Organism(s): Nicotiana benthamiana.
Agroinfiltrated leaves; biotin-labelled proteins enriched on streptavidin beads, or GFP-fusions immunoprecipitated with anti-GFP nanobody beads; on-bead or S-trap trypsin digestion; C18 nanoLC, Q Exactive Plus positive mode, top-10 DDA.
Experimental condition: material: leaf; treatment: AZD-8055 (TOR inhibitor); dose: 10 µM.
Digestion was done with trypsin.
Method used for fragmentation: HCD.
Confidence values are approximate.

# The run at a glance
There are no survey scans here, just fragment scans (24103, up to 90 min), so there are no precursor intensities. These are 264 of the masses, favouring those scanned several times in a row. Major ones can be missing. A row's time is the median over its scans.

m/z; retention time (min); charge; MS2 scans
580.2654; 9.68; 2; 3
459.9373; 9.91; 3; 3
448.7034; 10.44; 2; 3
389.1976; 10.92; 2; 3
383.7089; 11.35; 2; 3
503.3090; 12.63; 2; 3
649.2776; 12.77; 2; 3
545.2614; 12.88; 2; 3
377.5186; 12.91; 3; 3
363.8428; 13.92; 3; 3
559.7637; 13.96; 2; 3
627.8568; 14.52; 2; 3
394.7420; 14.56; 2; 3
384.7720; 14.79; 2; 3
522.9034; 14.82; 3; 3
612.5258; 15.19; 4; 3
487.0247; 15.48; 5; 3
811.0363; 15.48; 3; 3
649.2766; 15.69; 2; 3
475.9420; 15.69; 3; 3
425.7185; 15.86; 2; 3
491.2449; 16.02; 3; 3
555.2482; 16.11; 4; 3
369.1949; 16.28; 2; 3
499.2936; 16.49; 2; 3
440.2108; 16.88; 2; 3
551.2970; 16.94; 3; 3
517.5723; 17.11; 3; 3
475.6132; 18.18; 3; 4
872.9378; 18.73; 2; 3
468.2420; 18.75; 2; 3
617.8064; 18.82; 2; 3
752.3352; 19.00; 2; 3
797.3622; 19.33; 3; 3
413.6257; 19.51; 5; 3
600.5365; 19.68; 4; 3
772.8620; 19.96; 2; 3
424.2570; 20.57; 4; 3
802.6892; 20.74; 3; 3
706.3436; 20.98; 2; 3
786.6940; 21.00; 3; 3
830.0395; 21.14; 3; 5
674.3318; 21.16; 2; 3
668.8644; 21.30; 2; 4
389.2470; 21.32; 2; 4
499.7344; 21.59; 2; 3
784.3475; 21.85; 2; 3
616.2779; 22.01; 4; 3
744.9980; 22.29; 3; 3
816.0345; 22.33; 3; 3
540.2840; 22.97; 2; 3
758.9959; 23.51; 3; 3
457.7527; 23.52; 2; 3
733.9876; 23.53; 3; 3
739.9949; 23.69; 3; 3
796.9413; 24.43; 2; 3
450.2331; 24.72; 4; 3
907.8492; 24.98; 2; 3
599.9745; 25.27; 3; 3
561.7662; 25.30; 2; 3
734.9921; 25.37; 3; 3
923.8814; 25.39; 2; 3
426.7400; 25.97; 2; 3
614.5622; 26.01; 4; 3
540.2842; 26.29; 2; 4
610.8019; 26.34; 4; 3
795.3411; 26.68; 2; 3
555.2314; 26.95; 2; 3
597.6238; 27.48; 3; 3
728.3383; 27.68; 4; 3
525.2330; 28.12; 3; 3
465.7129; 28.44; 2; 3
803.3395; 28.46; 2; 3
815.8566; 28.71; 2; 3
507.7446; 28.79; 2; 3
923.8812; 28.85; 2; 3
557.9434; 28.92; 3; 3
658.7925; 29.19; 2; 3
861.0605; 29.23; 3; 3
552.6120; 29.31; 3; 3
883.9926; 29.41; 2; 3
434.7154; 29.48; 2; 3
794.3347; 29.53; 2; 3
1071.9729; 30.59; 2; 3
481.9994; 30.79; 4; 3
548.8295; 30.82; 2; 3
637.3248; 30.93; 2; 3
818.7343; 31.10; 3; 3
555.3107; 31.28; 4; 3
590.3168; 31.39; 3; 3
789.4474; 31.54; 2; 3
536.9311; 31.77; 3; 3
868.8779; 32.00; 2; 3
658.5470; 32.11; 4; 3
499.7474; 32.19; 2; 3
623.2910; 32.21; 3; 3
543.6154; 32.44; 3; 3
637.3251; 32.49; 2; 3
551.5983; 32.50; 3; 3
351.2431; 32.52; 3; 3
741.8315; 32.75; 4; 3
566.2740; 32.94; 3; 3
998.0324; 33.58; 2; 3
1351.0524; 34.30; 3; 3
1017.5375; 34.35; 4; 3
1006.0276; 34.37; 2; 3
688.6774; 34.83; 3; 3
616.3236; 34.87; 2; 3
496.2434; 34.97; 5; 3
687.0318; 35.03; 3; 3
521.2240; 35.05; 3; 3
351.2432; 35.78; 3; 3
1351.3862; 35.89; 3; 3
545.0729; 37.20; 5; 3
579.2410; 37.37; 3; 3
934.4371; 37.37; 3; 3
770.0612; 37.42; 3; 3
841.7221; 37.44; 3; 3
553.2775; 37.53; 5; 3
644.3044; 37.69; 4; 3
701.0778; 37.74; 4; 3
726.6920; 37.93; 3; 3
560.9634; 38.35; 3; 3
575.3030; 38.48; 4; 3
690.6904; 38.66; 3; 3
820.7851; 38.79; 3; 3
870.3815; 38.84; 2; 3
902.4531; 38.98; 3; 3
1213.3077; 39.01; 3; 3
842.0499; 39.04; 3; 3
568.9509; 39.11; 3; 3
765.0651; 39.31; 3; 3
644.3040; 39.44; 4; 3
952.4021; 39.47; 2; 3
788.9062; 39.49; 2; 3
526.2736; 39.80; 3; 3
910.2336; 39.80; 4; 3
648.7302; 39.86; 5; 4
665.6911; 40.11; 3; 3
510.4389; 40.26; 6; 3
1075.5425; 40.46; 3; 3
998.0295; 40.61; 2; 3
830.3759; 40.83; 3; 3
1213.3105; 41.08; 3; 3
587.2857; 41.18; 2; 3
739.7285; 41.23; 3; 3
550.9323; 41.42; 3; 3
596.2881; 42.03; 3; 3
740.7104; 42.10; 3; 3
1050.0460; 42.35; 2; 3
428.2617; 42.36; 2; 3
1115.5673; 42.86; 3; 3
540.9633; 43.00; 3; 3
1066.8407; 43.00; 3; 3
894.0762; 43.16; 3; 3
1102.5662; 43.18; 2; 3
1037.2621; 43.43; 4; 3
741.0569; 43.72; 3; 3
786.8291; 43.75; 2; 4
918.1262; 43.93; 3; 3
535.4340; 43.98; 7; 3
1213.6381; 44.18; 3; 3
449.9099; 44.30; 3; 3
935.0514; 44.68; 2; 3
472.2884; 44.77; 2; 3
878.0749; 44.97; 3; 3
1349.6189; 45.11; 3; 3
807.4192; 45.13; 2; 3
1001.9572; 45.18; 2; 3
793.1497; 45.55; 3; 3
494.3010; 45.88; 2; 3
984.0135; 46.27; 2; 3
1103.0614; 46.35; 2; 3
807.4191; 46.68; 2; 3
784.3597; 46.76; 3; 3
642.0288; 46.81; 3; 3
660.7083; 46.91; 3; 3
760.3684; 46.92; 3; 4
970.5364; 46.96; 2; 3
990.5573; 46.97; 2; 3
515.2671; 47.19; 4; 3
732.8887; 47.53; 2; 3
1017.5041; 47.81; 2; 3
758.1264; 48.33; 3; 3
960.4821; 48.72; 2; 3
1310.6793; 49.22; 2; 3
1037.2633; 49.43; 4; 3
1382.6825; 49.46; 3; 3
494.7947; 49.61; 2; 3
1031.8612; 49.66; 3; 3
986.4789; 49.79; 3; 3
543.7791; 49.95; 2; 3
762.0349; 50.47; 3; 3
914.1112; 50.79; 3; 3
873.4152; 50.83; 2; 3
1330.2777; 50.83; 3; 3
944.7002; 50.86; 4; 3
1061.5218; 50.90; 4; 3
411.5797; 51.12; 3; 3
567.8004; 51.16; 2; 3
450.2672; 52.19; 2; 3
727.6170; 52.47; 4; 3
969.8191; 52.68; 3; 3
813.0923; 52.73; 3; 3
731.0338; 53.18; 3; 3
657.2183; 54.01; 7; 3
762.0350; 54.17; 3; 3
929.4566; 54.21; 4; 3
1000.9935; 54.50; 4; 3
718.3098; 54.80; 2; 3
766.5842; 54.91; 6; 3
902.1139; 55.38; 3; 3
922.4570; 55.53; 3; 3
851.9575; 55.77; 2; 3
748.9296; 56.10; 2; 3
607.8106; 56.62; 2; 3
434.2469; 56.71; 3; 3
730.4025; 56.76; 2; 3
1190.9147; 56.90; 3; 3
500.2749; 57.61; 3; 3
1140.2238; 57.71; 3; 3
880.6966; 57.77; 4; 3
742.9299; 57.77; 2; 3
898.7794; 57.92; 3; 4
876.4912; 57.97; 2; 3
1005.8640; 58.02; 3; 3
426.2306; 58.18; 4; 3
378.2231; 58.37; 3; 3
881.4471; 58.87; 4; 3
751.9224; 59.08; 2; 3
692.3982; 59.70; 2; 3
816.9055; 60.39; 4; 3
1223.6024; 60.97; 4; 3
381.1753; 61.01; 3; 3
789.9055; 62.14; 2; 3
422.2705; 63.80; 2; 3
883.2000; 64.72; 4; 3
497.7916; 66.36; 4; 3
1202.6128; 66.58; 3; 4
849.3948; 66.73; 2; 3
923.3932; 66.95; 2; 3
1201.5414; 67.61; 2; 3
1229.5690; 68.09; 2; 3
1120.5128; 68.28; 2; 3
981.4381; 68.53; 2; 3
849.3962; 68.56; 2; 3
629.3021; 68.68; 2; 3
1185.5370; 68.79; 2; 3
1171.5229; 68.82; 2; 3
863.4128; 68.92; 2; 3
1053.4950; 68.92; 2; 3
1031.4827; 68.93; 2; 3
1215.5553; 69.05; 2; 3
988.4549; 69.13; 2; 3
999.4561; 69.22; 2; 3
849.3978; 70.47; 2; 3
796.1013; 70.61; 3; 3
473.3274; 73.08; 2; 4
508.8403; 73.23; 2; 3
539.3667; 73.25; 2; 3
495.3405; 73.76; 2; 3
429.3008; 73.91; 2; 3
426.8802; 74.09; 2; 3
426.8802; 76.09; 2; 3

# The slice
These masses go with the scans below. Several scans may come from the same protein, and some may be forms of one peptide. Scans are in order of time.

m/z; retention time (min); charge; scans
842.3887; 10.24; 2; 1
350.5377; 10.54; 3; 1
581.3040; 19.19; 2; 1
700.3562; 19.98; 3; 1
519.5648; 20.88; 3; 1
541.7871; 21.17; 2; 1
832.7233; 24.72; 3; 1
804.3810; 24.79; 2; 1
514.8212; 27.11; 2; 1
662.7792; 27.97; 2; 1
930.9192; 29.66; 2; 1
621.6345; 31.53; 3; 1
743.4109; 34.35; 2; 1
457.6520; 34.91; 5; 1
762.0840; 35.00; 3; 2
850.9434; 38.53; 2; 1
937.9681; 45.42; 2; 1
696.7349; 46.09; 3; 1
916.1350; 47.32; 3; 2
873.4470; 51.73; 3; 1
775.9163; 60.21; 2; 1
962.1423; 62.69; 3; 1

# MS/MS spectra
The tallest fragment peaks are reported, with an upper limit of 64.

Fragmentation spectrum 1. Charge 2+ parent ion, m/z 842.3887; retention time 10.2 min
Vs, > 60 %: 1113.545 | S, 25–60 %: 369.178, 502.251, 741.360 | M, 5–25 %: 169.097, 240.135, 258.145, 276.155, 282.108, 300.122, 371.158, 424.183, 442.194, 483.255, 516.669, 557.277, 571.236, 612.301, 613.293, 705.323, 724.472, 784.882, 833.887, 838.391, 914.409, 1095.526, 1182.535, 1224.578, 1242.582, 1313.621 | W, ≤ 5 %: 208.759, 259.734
Call: DSPAAEPQEKEPEEK
Certainty: confident
Alternative assignments: none
From: Plasminogen activator inhibitor 1 RNA-binding protein-like isoform X1 (LOC104222626, A0A1U7W0P3, Nicotiana sylvestris)
Explained peaks:
  1113.545 y9
  741.360 y13++
  502.251 y4
  369.178 int(PAAE)
  1242.582 y10
  442.194 b5
  240.135 int(PAA)
  571.236 b6
  1313.621 y11
  371.158 b4
  1182.535 b11
  833.887 p-NH3++
  784.882 y14++
  258.145 y2-H2O
  169.097 int(PA)
  424.183 b5-H2O
  557.277 y9++
  612.301 int(PQEKE)
  276.155 y2
  483.255 int(PQEK)
  1095.526 y9-H2O
  1224.578 y10-H2O
  282.108 b3-H2O
  613.293 y5-H2O
  300.122 b3

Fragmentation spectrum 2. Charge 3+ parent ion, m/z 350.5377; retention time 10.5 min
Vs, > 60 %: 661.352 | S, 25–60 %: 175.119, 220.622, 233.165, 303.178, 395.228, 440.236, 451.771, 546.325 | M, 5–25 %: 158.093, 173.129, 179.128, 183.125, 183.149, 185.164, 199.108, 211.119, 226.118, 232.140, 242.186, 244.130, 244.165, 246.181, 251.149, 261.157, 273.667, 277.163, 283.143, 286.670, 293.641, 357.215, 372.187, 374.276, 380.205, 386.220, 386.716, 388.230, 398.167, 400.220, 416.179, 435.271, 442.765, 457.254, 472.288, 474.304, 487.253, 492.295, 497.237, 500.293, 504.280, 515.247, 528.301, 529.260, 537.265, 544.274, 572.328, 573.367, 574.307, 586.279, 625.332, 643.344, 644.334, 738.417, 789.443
Call: FLKDGDKVK
Certainty: confident
Alternative assignments: none
From: Translation initiation factor IF-3 (LOC104227157, A0A1U7WTR5, Nicotiana sylvestris)
Explained peaks:
  661.352 y6
  233.165 a2
  395.228 y7++
  451.771 y8++
  546.325 y5
  416.179 int(KDGD)
  386.716 y7-NH3++
  643.344 y6-H2O
  261.157 b2
  246.181 y2
  789.443 y7
  273.667 y5++
  244.130 b4-NH3++
  374.276 y3
  400.220 int(GDKV)
  386.220 y7-H2O++
  544.274 b5-NH3
  242.186 int(LK)
  442.765 y8-H2O++
  357.215 int(LKD)
  179.128 y3-NH3++
  504.280 b4
  487.253 b4-NH3

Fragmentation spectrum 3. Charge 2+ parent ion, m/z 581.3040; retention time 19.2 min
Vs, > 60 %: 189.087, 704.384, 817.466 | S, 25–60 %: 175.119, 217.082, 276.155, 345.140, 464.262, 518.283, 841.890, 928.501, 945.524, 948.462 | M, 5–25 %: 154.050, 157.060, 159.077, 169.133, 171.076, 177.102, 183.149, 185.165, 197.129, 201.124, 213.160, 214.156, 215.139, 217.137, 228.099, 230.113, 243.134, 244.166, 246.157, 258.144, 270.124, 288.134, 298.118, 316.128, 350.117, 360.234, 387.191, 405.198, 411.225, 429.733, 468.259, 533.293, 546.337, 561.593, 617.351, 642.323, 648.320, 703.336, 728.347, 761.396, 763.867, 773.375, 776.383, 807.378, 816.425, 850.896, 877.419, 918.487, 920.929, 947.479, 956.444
Call: SEQLSVLEEK
Certainty: confident
Alternative assignments: none
From: Luc7-like protein 3 isoform X1 (LOC107785654, A0A1S3ZDR7, Nicotiana tabacum)
Explained peaks:
  704.384 y6
  817.466 y7
  189.087 a2
  217.082 b2
  518.283 y4
  928.501 y8-NH3
  345.140 b3
  945.524 y8
  464.262 y8-H2O++
  276.155 y2
  617.351 y5
  185.165 int(VL-CO)
  405.198 y3
  258.144 y2-H2O
  387.191 y3-H2O
  213.160 int(VL)
  215.139 int(LE-CO)
  243.134 int(LE)
  201.124 int(LS)

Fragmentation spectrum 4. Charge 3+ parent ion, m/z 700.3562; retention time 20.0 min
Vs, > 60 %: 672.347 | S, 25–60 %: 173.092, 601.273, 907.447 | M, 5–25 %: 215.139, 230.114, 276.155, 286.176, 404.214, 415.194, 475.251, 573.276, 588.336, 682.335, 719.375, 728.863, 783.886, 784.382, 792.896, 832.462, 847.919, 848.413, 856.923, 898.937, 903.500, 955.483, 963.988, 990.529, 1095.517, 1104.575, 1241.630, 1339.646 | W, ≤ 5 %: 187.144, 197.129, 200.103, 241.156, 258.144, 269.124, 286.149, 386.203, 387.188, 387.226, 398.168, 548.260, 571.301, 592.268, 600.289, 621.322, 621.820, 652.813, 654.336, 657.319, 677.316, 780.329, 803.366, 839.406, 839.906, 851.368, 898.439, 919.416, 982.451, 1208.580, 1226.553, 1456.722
Call: TALTQQSQHNSALMIAQEK
Certainty: confident
Alternative assignments: none
From: Luc7-like protein 3 isoform X1 (LOC107785654, A0A1S3ZDR7, Nicotiana tabacum)
Explained peaks:
  173.092 b2
  907.447 y16++
  475.251 y4
  963.988 y17++
  719.375 y6
  588.336 y5
  832.462 y7
  1104.575 y10
  286.176 b3
  784.382 y14-NH3++
  990.529 y9
  1241.630 y11
  728.863 y13++
  682.335 b13-NH3++
  276.155 y2
  955.483 y17-NH3++
  903.500 y8
  847.919 y15-H2O++
  215.139 int(LT)
  856.923 y15++
  230.114 int(TQ)
  783.886 y14-H2O++
  898.937 y16-NH3++
  792.896 y14++
  404.214 y3
  258.144 y2-H2O
  621.820 y11++ 13C
  386.203 y3-H2O
  200.103 int(AQ)
  621.322 y11++
  387.188 y3-NH3
  187.144 int(LT-CO)
  1456.722 y13
  197.129 int(LT-H2O)
  387.226 b4
  898.439 y16-H2O++

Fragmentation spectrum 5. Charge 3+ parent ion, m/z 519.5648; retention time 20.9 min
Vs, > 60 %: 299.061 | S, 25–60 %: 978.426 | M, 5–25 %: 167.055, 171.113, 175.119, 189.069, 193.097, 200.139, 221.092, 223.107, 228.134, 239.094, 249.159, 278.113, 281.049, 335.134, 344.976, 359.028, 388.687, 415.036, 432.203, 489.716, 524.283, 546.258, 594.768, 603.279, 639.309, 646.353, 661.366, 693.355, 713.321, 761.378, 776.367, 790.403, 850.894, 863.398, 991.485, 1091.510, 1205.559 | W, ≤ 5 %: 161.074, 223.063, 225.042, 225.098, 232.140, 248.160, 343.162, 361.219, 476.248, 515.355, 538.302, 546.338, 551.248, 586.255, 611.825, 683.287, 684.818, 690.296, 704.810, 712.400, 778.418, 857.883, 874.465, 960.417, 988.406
Call: MGYNIDSHDYSVR
Certainty: confident
Alternative assignments: none
From: Translation initiation factor IF-3 (LOC104227157, A0A1U7WTR5, Nicotiana sylvestris)
Explained peaks:
  978.426 y8
  863.398 y7
  639.309 y5
  524.283 y4
  603.279 y10++
  776.367 y6
  713.321 y12++
  175.119 y1
  335.134 int(GYN)
  432.203 y7++
  489.716 y8++
  1091.510 y9
  546.258 y9++
  189.069 b2
  388.687 y6++
  1205.559 y10
  594.768 y10-NH3++
  704.810 y12-NH3++
  361.219 y3
  161.074 a2
  343.162 int(NID)
  960.417 y8-H2O

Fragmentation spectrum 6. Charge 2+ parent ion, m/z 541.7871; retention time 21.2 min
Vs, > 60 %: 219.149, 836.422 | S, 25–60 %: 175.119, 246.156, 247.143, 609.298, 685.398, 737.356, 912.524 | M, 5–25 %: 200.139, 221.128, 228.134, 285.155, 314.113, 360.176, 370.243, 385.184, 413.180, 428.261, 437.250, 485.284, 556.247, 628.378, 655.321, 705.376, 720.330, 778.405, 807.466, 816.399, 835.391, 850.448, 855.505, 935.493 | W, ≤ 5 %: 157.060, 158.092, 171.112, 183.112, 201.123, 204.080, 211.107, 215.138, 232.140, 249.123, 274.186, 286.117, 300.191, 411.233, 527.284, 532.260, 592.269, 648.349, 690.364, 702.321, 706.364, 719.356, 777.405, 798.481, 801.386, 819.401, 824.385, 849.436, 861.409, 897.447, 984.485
Call: FVVQGDYVR
Certainty: confident
Alternative assignments: none
From: Zyxin (LOC104223545, A0A1U7W3Y0, Nicotiana sylvestris)
Explained peaks:
  836.422 y7
  219.149 a2
  737.356 y6
  609.298 y5
  247.143 b2
  175.119 y1
  228.134 int(VQ)
  285.155 int(VQG)
  720.330 y6-NH3
  437.250 y3
  935.493 y8
  200.139 int(VQ-CO)
  360.176 y6-H2O++
  592.269 y5-NH3
  158.092 y1-NH3
  819.401 y7-NH3
  274.186 y2

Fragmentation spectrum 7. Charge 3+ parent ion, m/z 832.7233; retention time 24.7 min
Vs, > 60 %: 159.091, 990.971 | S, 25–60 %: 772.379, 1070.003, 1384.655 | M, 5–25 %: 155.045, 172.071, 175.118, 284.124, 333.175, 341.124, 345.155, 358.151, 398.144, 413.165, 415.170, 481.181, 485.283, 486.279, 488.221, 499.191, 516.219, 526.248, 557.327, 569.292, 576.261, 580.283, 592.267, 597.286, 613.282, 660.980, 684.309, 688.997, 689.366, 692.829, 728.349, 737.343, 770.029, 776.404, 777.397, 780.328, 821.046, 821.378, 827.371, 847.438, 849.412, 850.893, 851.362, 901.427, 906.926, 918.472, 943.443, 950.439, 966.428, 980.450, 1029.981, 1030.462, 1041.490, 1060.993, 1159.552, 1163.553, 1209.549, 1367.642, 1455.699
Call: GNWGTPADELAPEKEEPVNEGEK
Certainty: confident
Alternative assignments: none
From: Plasminogen activator inhibitor 1 RNA-binding protein-like isoform X1 (LOC104222626, A0A1U7W0P3, Nicotiana sylvestris)
Explained peaks:
  990.971 y18++
  159.091 immonium W
  1384.655 y12
  1070.003 y20++
  772.379 y7
  1455.699 y13
  692.829 y12++
  1030.462 y9
  499.191 b5-NH3
  1060.993 y20-H2O++
  597.286 int(PADELA)
  398.144 b4-NH3
  728.349 y13++
  1041.490 y19++
  906.926 y16++
  413.165 int(PADE)
  284.124 int(PAD)
  576.261 y5
  333.175 y3
  849.412 y15++
  526.248 int(PADEL)
  516.219 b5
  345.155 int(WGT)
  172.071 b2
  1209.549 b12
  341.124 b3-NH3
  358.151 b3
  488.221 a5
  613.282 int(PEKEE)
  684.309 b7
  415.170 b4
  1367.642 y12-NH3
  155.045 b2-NH3
  901.427 y8

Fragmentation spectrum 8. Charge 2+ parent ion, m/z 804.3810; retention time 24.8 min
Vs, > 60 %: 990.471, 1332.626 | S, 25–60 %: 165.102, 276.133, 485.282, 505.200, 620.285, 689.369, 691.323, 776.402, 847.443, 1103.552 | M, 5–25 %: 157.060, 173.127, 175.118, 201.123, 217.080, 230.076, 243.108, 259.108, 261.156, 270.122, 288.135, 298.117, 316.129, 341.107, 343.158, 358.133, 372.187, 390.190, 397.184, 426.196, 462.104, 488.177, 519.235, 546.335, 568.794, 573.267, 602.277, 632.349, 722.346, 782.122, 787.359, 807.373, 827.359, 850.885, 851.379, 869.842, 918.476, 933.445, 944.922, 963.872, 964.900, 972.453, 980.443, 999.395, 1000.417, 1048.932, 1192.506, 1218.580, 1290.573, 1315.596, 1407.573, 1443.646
Call: FQNDIGELATEENK
Certainty: confident
Alternative assignments: none
From: Translation initiation factor IF-3 (LOC104227157, A0A1U7WTR5, Nicotiana sylvestris)
Explained peaks:
  990.471 y9
  1332.626 y12
  276.133 b2
  1103.552 y10
  620.285 y5
  691.323 y6
  505.200 b4
  259.108 b2-NH3
  519.235 y4
  933.445 y8
  261.156 y2
  488.177 b4-NH3
  390.190 y3
  1315.596 y12-NH3
  230.076 int(ND)
  343.158 int(NDI)
  372.187 y3-H2O
  1443.646 b13-H2O
  972.453 y9-H2O
  358.133 int(QND)
  243.108 int(QN)
  602.277 y5-H2O

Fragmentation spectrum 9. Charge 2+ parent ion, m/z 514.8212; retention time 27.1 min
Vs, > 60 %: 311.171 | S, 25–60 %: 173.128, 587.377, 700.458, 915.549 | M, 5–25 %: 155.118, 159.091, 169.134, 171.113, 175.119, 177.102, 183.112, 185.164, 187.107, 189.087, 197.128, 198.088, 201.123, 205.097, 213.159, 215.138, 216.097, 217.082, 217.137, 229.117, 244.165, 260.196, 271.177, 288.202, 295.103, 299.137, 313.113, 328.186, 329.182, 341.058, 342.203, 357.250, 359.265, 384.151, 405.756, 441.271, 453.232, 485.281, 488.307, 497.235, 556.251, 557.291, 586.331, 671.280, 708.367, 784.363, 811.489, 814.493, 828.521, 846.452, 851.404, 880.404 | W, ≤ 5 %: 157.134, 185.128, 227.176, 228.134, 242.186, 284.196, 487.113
Call: LSQLVDILK
Certainty: tentative
Alternative assignments: LSQLVEVLK, doubtful
Another sequence also explains some of the peaks.
Explained peaks (best match):
  311.171 b3-H2O
  915.549 y8
  700.458 y6
  587.377 y5
  173.128 a2
  488.307 y4
  828.521 y7
  201.123 b2
  260.196 y2
  811.489 y7-NH3
  405.756 y7-H2O++
  229.117 int(DI)
  216.097 int(SQ)
  329.182 b3
  342.203 int(DIL)
  185.164 int(LV-CO)
  441.271 int(LVDI)
  213.159 int(LV)
  328.186 int(LVD)
  183.112 b2-H2O
  198.088 int(SQ-H2O)
  242.186 y2-H2O
  227.176 int(IL)

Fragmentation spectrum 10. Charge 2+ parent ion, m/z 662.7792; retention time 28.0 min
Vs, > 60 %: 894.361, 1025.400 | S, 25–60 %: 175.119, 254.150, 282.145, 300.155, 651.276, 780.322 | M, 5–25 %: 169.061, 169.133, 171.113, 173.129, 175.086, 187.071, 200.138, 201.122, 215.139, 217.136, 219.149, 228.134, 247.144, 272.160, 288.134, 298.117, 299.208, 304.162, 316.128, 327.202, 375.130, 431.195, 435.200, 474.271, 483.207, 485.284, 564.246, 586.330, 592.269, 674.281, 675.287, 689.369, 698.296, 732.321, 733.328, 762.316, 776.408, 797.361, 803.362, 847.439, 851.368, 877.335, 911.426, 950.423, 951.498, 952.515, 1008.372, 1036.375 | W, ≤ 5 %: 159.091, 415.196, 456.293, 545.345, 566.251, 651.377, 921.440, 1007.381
Call: (ac)-GSLMNESEMER
Certainty: confident
Alternative assignments: none
From: xanthine dehydrogenase (LOC104224061, A0A1U7W5N1, Nicotiana sylvestris)
Explained peaks:
  894.361 y7
  1025.400 y8
  300.155 b3
  651.276 y5
  780.322 y6
  175.119 y1
  282.145 b3-H2O
  272.160 a3
  877.335 y7-NH3
  1008.372 y8-NH3
  435.200 y3
  173.129 int(SL-CO)
  201.122 int(SL)
  564.246 y4
  375.130 int(MNE)
  187.071 b2
  169.061 b2-H2O
  304.162 y2
  431.195 b4
  674.281 b6
  1007.381 y8-H2O

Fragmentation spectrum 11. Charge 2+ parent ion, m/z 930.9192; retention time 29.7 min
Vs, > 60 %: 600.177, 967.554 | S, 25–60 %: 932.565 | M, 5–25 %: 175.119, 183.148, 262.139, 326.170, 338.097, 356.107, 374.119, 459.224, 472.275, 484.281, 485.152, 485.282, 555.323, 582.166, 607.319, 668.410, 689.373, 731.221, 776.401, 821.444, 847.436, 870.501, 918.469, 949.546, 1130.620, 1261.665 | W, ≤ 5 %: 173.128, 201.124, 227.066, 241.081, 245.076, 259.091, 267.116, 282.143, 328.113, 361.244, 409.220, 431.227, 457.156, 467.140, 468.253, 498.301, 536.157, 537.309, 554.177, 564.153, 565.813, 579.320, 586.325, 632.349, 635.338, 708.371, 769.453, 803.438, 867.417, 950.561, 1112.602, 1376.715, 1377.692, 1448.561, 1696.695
Call: (pyro)-QDEEDMYPTTLGHTIK
Certainty: confident
Alternative assignments: none
From: Suppressor of mec-8 and unc-52 protein homolog 1-like (LOC104220904, A0A1U7VQJ0, Nicotiana sylvestris)
Explained peaks:
  967.554 y9
  600.177 b5
  356.107 b3
  1130.620 y10
  582.166 b5-H2O
  949.546 y9-H2O
  485.152 b4
  555.323 y5
  374.119 int(DEE)
  731.221 b6
  484.281 y9++
  870.501 y8
  1261.665 y11
  668.410 y6
  607.319 int(PTTLGH)
  338.097 b3-H2O
  227.066 b2
  769.453 y7
  565.813 y10++
  1112.602 y10-H2O
  245.076 int(DE)
  498.301 y4
  259.091 int(EE)
  241.081 int(EE-H2O)
  361.244 y3
  467.140 b4-H2O
  328.113 a3
  1696.695 b15-H2O
  537.309 y5-H2O
  409.220 int(TLGH)
  457.156 a4

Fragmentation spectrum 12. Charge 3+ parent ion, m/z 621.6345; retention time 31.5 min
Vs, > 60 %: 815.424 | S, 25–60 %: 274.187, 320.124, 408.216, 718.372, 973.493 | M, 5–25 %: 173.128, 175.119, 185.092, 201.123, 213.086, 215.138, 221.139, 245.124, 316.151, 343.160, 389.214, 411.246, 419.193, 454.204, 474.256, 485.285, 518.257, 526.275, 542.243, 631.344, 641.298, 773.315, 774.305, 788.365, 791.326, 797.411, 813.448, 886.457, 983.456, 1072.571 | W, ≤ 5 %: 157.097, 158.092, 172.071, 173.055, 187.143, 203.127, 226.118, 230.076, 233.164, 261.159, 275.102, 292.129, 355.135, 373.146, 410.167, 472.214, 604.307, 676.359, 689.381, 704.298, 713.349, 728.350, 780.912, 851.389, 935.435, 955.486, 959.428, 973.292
Call: DGFVGNNSVSAPSIEDVR
Certainty: confident
Alternative assignments: none
From: Plasminogen activator inhibitor 1 RNA-binding protein-like isoform X1 (LOC104222626, A0A1U7W0P3, Nicotiana sylvestris)
Explained peaks:
  815.424 y7
  973.493 y9
  274.187 y2
  320.124 b3
  718.372 y6
  408.216 y7++
  175.119 y1
  631.344 y5
  886.457 y8
  518.257 y4
  542.243 int(PSIED)
  343.160 int(SAPS)
  1072.571 y10
  185.092 int(PS)
  201.123 int(SI)
  791.326 b8
  419.193 b4
  389.214 y3
  774.305 b8-NH3
  773.315 b8-H2O
  173.128 int(SI-CO)
  797.411 y7-H2O
  157.097 int(VG)
  955.486 y9-H2O
  373.146 int(GNNS)
  172.071 int(GN)
  173.055 b2
  704.298 b7
  959.428 b10-H2O
  158.092 y1-NH3
  292.129 a3

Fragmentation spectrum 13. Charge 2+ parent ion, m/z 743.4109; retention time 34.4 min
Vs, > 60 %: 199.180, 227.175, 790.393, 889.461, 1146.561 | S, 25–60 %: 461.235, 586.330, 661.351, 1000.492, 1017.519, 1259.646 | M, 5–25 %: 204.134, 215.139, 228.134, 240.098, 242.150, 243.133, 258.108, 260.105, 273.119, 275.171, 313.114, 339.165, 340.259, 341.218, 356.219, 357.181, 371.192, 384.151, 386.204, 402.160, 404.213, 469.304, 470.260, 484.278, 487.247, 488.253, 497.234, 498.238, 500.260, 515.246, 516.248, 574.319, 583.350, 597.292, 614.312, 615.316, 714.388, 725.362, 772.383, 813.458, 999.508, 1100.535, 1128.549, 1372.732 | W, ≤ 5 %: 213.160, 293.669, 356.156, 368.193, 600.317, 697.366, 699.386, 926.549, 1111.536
Call: ILLEQVESLGEAGK
Certainty: confident
Alternative assignments: none
From: Luc7-like protein 3 isoform X1 (LOC107785654, A0A1S3ZDR7, Nicotiana tabacum)
Explained peaks:
  227.175 b2
  199.180 a2
  790.393 y8
  1146.561 y11
  889.461 y9
  1259.646 y12
  1017.519 y10
  661.351 y7
  461.235 y5
  1000.492 y10-NH3
  243.133 int(LE)
  275.171 y3
  371.192 int(LEQ)
  574.319 y6
  340.259 b3
  1128.549 y11-H2O
  204.134 y2
  215.139 int(LE-CO)
  772.383 y8-H2O
  356.219 int(LLE)
  258.108 int(EQ)
  228.134 int(QV)
  500.260 y10-H2O++
  386.204 y4-H2O
  1372.732 y13
  469.304 b4
  999.508 y10-H2O
  484.278 int(LLEQ)
  470.260 int(LEQV)
  404.213 y4
  240.098 int(EQ-H2O)

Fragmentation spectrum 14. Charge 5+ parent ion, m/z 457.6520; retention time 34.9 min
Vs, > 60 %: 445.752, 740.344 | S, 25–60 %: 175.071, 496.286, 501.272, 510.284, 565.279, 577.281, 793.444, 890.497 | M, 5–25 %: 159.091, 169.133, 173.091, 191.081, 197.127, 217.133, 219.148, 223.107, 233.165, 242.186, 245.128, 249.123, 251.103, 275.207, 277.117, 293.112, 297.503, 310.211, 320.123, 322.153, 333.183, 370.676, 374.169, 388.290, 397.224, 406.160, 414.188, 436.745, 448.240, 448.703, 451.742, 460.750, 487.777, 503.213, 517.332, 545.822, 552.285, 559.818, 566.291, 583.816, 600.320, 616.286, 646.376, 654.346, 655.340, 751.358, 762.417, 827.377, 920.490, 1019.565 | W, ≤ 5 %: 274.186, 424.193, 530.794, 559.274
Call: ATNHKPLTGVVFEPFEELKK
Certainty: confident
Alternative assignments: none
From: Ferritin-1, chloroplastic (FER1, Q8RX97, Nicotiana tabacum)
Explained peaks:
  445.752 y7++
  510.284 b10++
  793.444 y6
  890.497 y7
  559.818 b11++
  646.376 y5
  460.750 b9++
  297.503 y7+++
  503.213 int(EPFE)
  406.160 int(FEE)
  1019.565 b10
  275.207 y2
  451.742 b9-H2O++
  517.332 y4
  552.285 b5
  762.417 b7
  436.745 y7-H2O++
  173.091 b2
  920.490 b9
  388.290 y3
  397.224 y6++
  374.169 int(FEP)
  424.193 b4

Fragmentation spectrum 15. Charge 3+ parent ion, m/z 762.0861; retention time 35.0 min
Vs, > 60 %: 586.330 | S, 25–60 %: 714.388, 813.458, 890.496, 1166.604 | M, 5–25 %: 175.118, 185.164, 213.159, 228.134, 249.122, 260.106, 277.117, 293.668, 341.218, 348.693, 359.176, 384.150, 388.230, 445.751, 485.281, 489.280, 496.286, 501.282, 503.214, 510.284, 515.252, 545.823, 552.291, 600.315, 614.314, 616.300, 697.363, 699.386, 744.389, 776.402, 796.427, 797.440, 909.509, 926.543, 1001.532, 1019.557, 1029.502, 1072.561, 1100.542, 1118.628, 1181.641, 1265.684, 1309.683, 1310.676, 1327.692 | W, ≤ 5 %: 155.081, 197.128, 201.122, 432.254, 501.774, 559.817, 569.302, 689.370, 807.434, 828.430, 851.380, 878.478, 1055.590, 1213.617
The same neutral mass as scan 14, in a different charge state and at about the same time. Shared peaks include that scan's b5, b10, b10++, b11++, y7 and y7++.
Call: ATNHKPLTGVVFEPFEELKK
Certainty: fairly confident
Alternative assignments: none
From: Ferritin-1, chloroplastic (FER1, Q8RX97, Nicotiana tabacum)
Explained peaks:
  890.496 y7
  1166.604 y9
  1019.557 b10
  510.284 b10++
  1001.532 y8-H2O
  1265.684 b12
  445.751 y7++
  501.282 b10-H2O++
  744.389 int(PFEELK)
  552.291 b5
  1118.628 b11
  503.214 int(EPFE)
  559.817 b11++
  501.774 b10-NH3++
  155.081 b2-H2O

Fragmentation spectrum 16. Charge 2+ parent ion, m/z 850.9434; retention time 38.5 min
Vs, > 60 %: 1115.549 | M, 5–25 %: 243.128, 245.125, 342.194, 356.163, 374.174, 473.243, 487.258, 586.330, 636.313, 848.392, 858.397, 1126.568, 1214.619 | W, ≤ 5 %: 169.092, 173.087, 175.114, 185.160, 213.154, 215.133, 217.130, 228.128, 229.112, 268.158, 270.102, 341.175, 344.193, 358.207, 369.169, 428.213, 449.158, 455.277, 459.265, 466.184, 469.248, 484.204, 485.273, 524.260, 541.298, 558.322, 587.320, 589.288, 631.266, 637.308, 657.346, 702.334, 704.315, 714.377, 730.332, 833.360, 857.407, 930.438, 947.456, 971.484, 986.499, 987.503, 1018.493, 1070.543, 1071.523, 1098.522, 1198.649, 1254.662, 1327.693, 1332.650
Call: ELMLVPAVPDTSLC(cam)R
Certainty: confident
Alternative assignments: none
From: Ferritin-1, chloroplastic (FER1, Q8RX97, Nicotiana tabacum)
Explained peaks:
  1115.549 y10
  374.174 b3
  848.392 y7
  487.258 b4
  356.163 b3-H2O
  1214.619 y11
  586.330 b5
  636.313 y5
  1327.693 y12
  459.265 a4
  469.248 b4-H2O
  930.438 y8-NH3
  1098.522 y10-NH3
  1018.493 y9
  947.456 y8

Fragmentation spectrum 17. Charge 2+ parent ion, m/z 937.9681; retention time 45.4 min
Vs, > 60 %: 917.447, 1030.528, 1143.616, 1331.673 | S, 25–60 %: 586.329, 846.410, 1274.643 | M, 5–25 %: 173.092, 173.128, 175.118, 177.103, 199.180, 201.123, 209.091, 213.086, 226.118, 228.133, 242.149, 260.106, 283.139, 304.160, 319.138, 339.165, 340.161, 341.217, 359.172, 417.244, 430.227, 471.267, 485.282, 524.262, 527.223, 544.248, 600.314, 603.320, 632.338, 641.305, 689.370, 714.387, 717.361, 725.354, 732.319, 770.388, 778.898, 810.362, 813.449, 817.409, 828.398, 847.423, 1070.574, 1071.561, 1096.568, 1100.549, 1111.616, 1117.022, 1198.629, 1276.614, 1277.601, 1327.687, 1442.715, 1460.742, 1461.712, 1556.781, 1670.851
Call: GFGGPQGMLIAENWIER
Certainty: confident
Alternative assignments: none
From: xanthine dehydrogenase (LOC104224061, A0A1U7W5N1, Nicotiana sylvestris)
Explained peaks:
  917.447 y7
  1331.673 y11
  1030.528 y8
  1143.616 y9
  1274.643 y10
  846.410 y6
  175.118 y1
  717.361 y5
  226.118 int(PQ)
  778.898 y13++
  603.320 y4
  1556.781 y13
  283.139 int(GPQ)
  304.160 y2
  770.388 y13-NH3++
  177.103 a2
  319.138 b4
  828.398 y6-H2O
  340.161 int(GGPQ)
  732.319 b8
  1442.715 y12-NH3
  359.172 int(FGGP)
  544.248 b6
  417.244 y3
  527.223 b6-NH3
  1670.851 y15

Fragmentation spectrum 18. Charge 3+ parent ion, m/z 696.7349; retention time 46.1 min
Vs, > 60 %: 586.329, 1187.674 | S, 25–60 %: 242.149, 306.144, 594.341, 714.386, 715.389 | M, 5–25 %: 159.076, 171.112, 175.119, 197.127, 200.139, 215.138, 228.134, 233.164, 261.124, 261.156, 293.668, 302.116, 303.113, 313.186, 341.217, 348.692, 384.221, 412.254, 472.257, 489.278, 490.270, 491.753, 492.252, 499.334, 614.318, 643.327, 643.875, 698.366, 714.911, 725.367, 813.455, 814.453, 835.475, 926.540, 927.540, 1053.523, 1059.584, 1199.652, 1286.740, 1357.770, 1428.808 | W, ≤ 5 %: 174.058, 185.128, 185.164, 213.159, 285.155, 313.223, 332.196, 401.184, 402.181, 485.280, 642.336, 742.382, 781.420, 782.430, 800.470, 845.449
Call: SAFLAAVAAVPSYLLDRPVK
Certainty: fairly confident
Alternative assignments: none
From: xanthine dehydrogenase (LOC104224061, A0A1U7W5N1, Nicotiana sylvestris)
Explained peaks:
  1187.674 y10
  594.341 y10++
  306.144 b3
  242.149 int(AAV)
  313.186 int(AAVA)
  341.217 int(VAAV)
  1286.740 y11
  499.334 y4
  835.475 y16++
  1357.770 y12
  1428.808 y13
  412.254 y7-NH3++
  714.911 y13++
  643.875 y11++
  472.257 b5-H2O
  159.076 b2
  332.196 int(AFL)

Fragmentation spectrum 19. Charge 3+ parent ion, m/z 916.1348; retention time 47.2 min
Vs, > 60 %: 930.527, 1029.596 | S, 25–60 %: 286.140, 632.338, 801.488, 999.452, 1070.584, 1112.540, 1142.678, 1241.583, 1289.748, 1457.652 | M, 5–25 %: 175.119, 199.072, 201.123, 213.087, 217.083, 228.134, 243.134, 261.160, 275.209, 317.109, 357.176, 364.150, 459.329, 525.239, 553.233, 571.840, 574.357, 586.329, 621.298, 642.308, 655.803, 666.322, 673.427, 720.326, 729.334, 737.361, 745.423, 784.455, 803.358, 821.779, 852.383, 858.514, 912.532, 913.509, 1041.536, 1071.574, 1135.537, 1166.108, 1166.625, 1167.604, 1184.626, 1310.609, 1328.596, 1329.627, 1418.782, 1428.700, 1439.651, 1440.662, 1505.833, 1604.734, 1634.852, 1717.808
Call: SNDVHLADFLESEFLVEQVDAIKK
Certainty: confident
Alternative assignments: none
From: Ferritin-1, chloroplastic (FER1, Q8RX97, Nicotiana tabacum)
Explained peaks:
  1029.596 y9
  930.527 y8
  999.452 b9
  1142.678 y10
  1112.540 b10
  286.140 int(VDA)
  1241.583 b11
  1289.748 y11
  801.488 y7
  1457.652 b13
  275.209 y2
  317.109 b3
  720.326 b7-NH3
  852.383 b8
  666.322 b6
  1604.734 b14
  574.357 y5
  459.329 y4
  673.427 y6
  655.803 b12-H2O++
  621.298 b11++
  1505.833 y13
  737.361 b7
  553.233 b5
  217.083 int(ES)
  1310.609 b12-H2O
  729.334 b13++
  1440.662 b13-H2O 13C
  1439.651 b13-H2O
  261.160 int(FL)
  199.072 int(ES-H2O)
  912.532 y8-H2O
  1328.596 b12
  784.455 y7-NH3
  228.134 int(QV)
  1135.537 b20-H2O++
  1166.108 y20++
  357.176 int(VEQ)
  913.509 y8-NH3
  364.150 int(SEF)
  243.134 int(LE)
  1717.808 b15
  525.239 a5
  571.840 y10++
  1634.852 y14
  1418.782 y12

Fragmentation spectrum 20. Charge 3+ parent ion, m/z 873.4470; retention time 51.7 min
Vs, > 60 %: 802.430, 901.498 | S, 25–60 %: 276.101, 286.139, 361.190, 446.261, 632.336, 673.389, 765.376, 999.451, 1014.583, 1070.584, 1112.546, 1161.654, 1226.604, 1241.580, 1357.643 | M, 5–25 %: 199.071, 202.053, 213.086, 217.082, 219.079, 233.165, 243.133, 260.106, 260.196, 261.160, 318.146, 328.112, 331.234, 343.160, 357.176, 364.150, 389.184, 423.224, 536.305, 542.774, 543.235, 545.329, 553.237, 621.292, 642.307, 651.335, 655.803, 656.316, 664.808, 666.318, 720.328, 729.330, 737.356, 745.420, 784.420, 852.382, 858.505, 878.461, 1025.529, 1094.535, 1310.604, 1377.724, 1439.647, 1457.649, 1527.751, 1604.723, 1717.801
Against scan 19, the neutral mass is about 128.06 Da lighter. Shared peaks include that scan's b9, b10, b11, b11++, b13, b13++, b14 and b15.
Call: SNDVHLADFLESEFLVEQVDAIK
Certainty: fairly confident
Alternative assignments: none
From: Ferritin-1, chloroplastic (FER1, Q8RX97, Nicotiana tabacum)
Explained peaks:
  901.498 y8
  802.430 y7
  1112.546 b10
  1014.583 y9
  999.451 b9
  1161.654 y10
  1241.580 b11
  446.261 y4
  286.139 int(VDA)
  673.389 y6
  1457.649 b13
  852.382 b8
  545.329 y5
  331.234 y3
  720.328 b7-NH3
  217.082 int(ES)
  666.318 b6
  737.356 b7
  1310.604 b12-H2O
  621.292 b11++
  655.803 b12-H2O++
  199.071 int(ES-H2O)
  1604.723 b14
  1439.647 b13-H2O
  233.165 int(FL-CO)
  1377.724 y12
  784.420 y7-H2O
  261.160 int(FL)
  364.150 int(SEF)
  553.237 b5
  664.808 b12++
  357.176 int(VEQ)
  729.330 b13++
  260.196 y2
  243.133 int(LE)
  343.160 int(QVD)
  1094.535 b10-H2O
  1717.801 b15

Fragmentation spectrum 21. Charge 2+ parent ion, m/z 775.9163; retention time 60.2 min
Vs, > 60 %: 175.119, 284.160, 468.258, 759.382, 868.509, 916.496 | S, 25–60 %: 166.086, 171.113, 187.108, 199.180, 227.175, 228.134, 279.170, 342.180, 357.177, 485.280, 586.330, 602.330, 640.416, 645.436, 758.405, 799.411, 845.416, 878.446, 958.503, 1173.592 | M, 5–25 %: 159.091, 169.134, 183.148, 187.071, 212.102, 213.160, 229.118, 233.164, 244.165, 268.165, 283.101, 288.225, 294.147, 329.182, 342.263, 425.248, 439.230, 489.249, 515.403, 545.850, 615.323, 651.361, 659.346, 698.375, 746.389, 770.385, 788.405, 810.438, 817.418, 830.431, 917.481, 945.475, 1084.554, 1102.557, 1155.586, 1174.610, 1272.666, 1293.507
Call: AVGEPPFFLGSAVLF
Certainty: confident
Alternative assignments: none
From: xanthine dehydrogenase (LOC104224061, A0A1U7W5N1, Nicotiana sylvestris)
Explained peaks:
  279.170 y2
  1173.592 b12
  845.416 b8
  228.134 b3
  171.113 b2
  166.086 y1
  357.177 b4
  602.330 int(PPFFL)
  958.503 b9
  342.180 int(PPF)
  817.418 a8
  1272.666 b13
  1084.554 b11-H2O
  1102.557 b11
  1155.586 b12-H2O
  329.182 a4
  489.249 int(PPFF)

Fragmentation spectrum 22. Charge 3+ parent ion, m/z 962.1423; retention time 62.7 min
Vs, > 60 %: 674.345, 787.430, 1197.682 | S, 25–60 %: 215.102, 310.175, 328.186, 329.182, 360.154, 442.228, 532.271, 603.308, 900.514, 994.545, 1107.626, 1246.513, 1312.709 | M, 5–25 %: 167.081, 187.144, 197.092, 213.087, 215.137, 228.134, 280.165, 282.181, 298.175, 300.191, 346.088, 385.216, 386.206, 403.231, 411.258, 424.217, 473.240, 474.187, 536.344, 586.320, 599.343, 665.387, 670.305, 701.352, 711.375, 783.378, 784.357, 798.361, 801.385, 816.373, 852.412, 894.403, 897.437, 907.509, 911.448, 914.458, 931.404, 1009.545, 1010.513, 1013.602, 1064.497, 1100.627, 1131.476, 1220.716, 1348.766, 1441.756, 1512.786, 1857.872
Call: (ac)-ATLNPFDLLDDDAEDPSLLIAAEQQK
Certainty: confident
Alternative assignments: none
From: Plasminogen activator inhibitor 1 RNA-binding protein-like isoform X1 (LOC104222626, A0A1U7W0P3, Nicotiana sylvestris)
Explained peaks:
  1197.682 y11
  674.345 y6
  787.430 y7
  900.514 y8
  603.308 y5
  215.102 b2
  310.175 b3-H2O
  328.186 b3
  329.182 int(TLN)
  1312.709 y12
  360.154 int(PFD)
  532.271 y4
  442.228 b4
  473.240 int(PFDL)
  701.352 int(PFDLLD)
  300.191 a3
  197.092 b2-H2O
  1441.756 y13
  424.217 b4-H2O
  215.137 int(TL)
  586.320 int(PFDLL)
  228.134 int(LN)
  1100.627 y10
  801.385 b7
  897.437 b8-NH3
  1013.602 y9
  1009.545 b9-H2O
  187.144 int(TL-CO)
  346.088 int(DDD)
  411.258 int(PSLL)
  1857.872 y17
  403.231 y3
  599.343 y11++
  914.458 b8
  385.216 y7-H2O++
  784.357 b7-NH3
  280.165 int(PSL-H2O)
  298.175 int(PSL)
  386.206 y3-NH3
  213.087 int(DP)
  1010.513 b9-NH3
  1512.786 y14

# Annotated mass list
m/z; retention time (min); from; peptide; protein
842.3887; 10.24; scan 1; DSPAAEPQEKEPEEK; Plasminogen activator inhibitor 1 RNA-binding protein-like isoform X1 (A0A1U7W0P3)
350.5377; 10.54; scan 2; FLKDGDKVK; Translation initiation factor IF-3 (A0A1U7WTR5)
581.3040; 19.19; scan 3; SEQLSVLEEK; Luc7-like protein 3 isoform X1 (A0A1S3ZDR7)
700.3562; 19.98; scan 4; TALTQQSQHNSALMIAQEK; Luc7-like protein 3 isoform X1 (A0A1S3ZDR7)
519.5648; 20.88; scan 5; MGYNIDSHDYSVR; Translation initiation factor IF-3 (A0A1U7WTR5)
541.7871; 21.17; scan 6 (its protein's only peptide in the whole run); FVVQGDYVR; Zyxin (A0A1U7W3Y0) (rests on one peptide)
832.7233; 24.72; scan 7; GNWGTPADELAPEKEEPVNEGEK; Plasminogen activator inhibitor 1 RNA-binding protein-like isoform X1 (A0A1U7W0P3)
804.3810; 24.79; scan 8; FQNDIGELATEENK; Translation initiation factor IF-3 (A0A1U7WTR5)
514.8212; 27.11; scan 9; LSQLVDILK (uncertain); -
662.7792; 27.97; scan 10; (ac)-GSLMNESEMER; xanthine dehydrogenase (A0A1U7W5N1)
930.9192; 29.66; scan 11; (pyro)-QDEEDMYPTTLGHTIK; Suppressor of mec-8 and unc-52 protein homolog 1-like (A0A1U7VQJ0)
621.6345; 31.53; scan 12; DGFVGNNSVSAPSIEDVR; Plasminogen activator inhibitor 1 RNA-binding protein-like isoform X1 (A0A1U7W0P3)
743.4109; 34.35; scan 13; ILLEQVESLGEAGK; Luc7-like protein 3 isoform X1 (A0A1S3ZDR7)
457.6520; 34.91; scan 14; ATNHKPLTGVVFEPFEELKK; FER1
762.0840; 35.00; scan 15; ATNHKPLTGVVFEPFEELKK; FER1
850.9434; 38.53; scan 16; ELMLVPAVPDTSLC(cam)R; FER1
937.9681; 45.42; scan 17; GFGGPQGMLIAENWIER; xanthine dehydrogenase (A0A1U7W5N1)
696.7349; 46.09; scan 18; SAFLAAVAAVPSYLLDRPVK; xanthine dehydrogenase (A0A1U7W5N1)
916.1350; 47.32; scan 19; SNDVHLADFLESEFLVEQVDAIKK; FER1
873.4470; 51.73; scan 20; SNDVHLADFLESEFLVEQVDAIK; FER1
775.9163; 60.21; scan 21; AVGEPPFFLGSAVLF; xanthine dehydrogenase (A0A1U7W5N1)
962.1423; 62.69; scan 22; (ac)-ATLNPFDLLDDDAEDPSLLIAAEQQK; Plasminogen activator inhibitor 1 RNA-binding protein-like isoform X1 (A0A1U7W0P3)

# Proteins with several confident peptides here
- Scans 1, 7, 12 and 22: 4 peptides of Plasminogen activator inhibitor 1 RNA-binding protein-like isoform X1 (LOC104222626, A0A1U7W0P3, Nicotiana sylvestris). These scans cover residues 2-27, 175-197, 216-230 and 331-348 of its 356 residues.
- Scans 2, 5 and 8: 3 peptides of Translation initiation factor IF-3 (LOC104227157, A0A1U7WTR5, Nicotiana sylvestris). These scans cover residues 165-177, 184-192 and 215-228 of its 267 residues.
- Scans 3, 4 and 13: 3 peptides of Luc7-like protein 3 isoform X1 (LOC107785654, A0A1S3ZDR7, Nicotiana tabacum). These scans cover residues 128-137, 140-153 and 172-190 of its 359 residues.
- Scans 10, 17, 18 and 21: 4 peptides of xanthine dehydrogenase (LOC104224061, A0A1U7W5N1, Nicotiana sylvestris). These scans cover residues 2-12, 842-861, 950-966 and 1302-1316 of its 1369 residues.
- Scans 14, 15, 16, 19 and 20: 4 peptides of Ferritin-1, chloroplastic (FER1, Q8RX97, Nicotiana tabacum). These scans cover residues 44-78 and 197-220 of its 251 residues.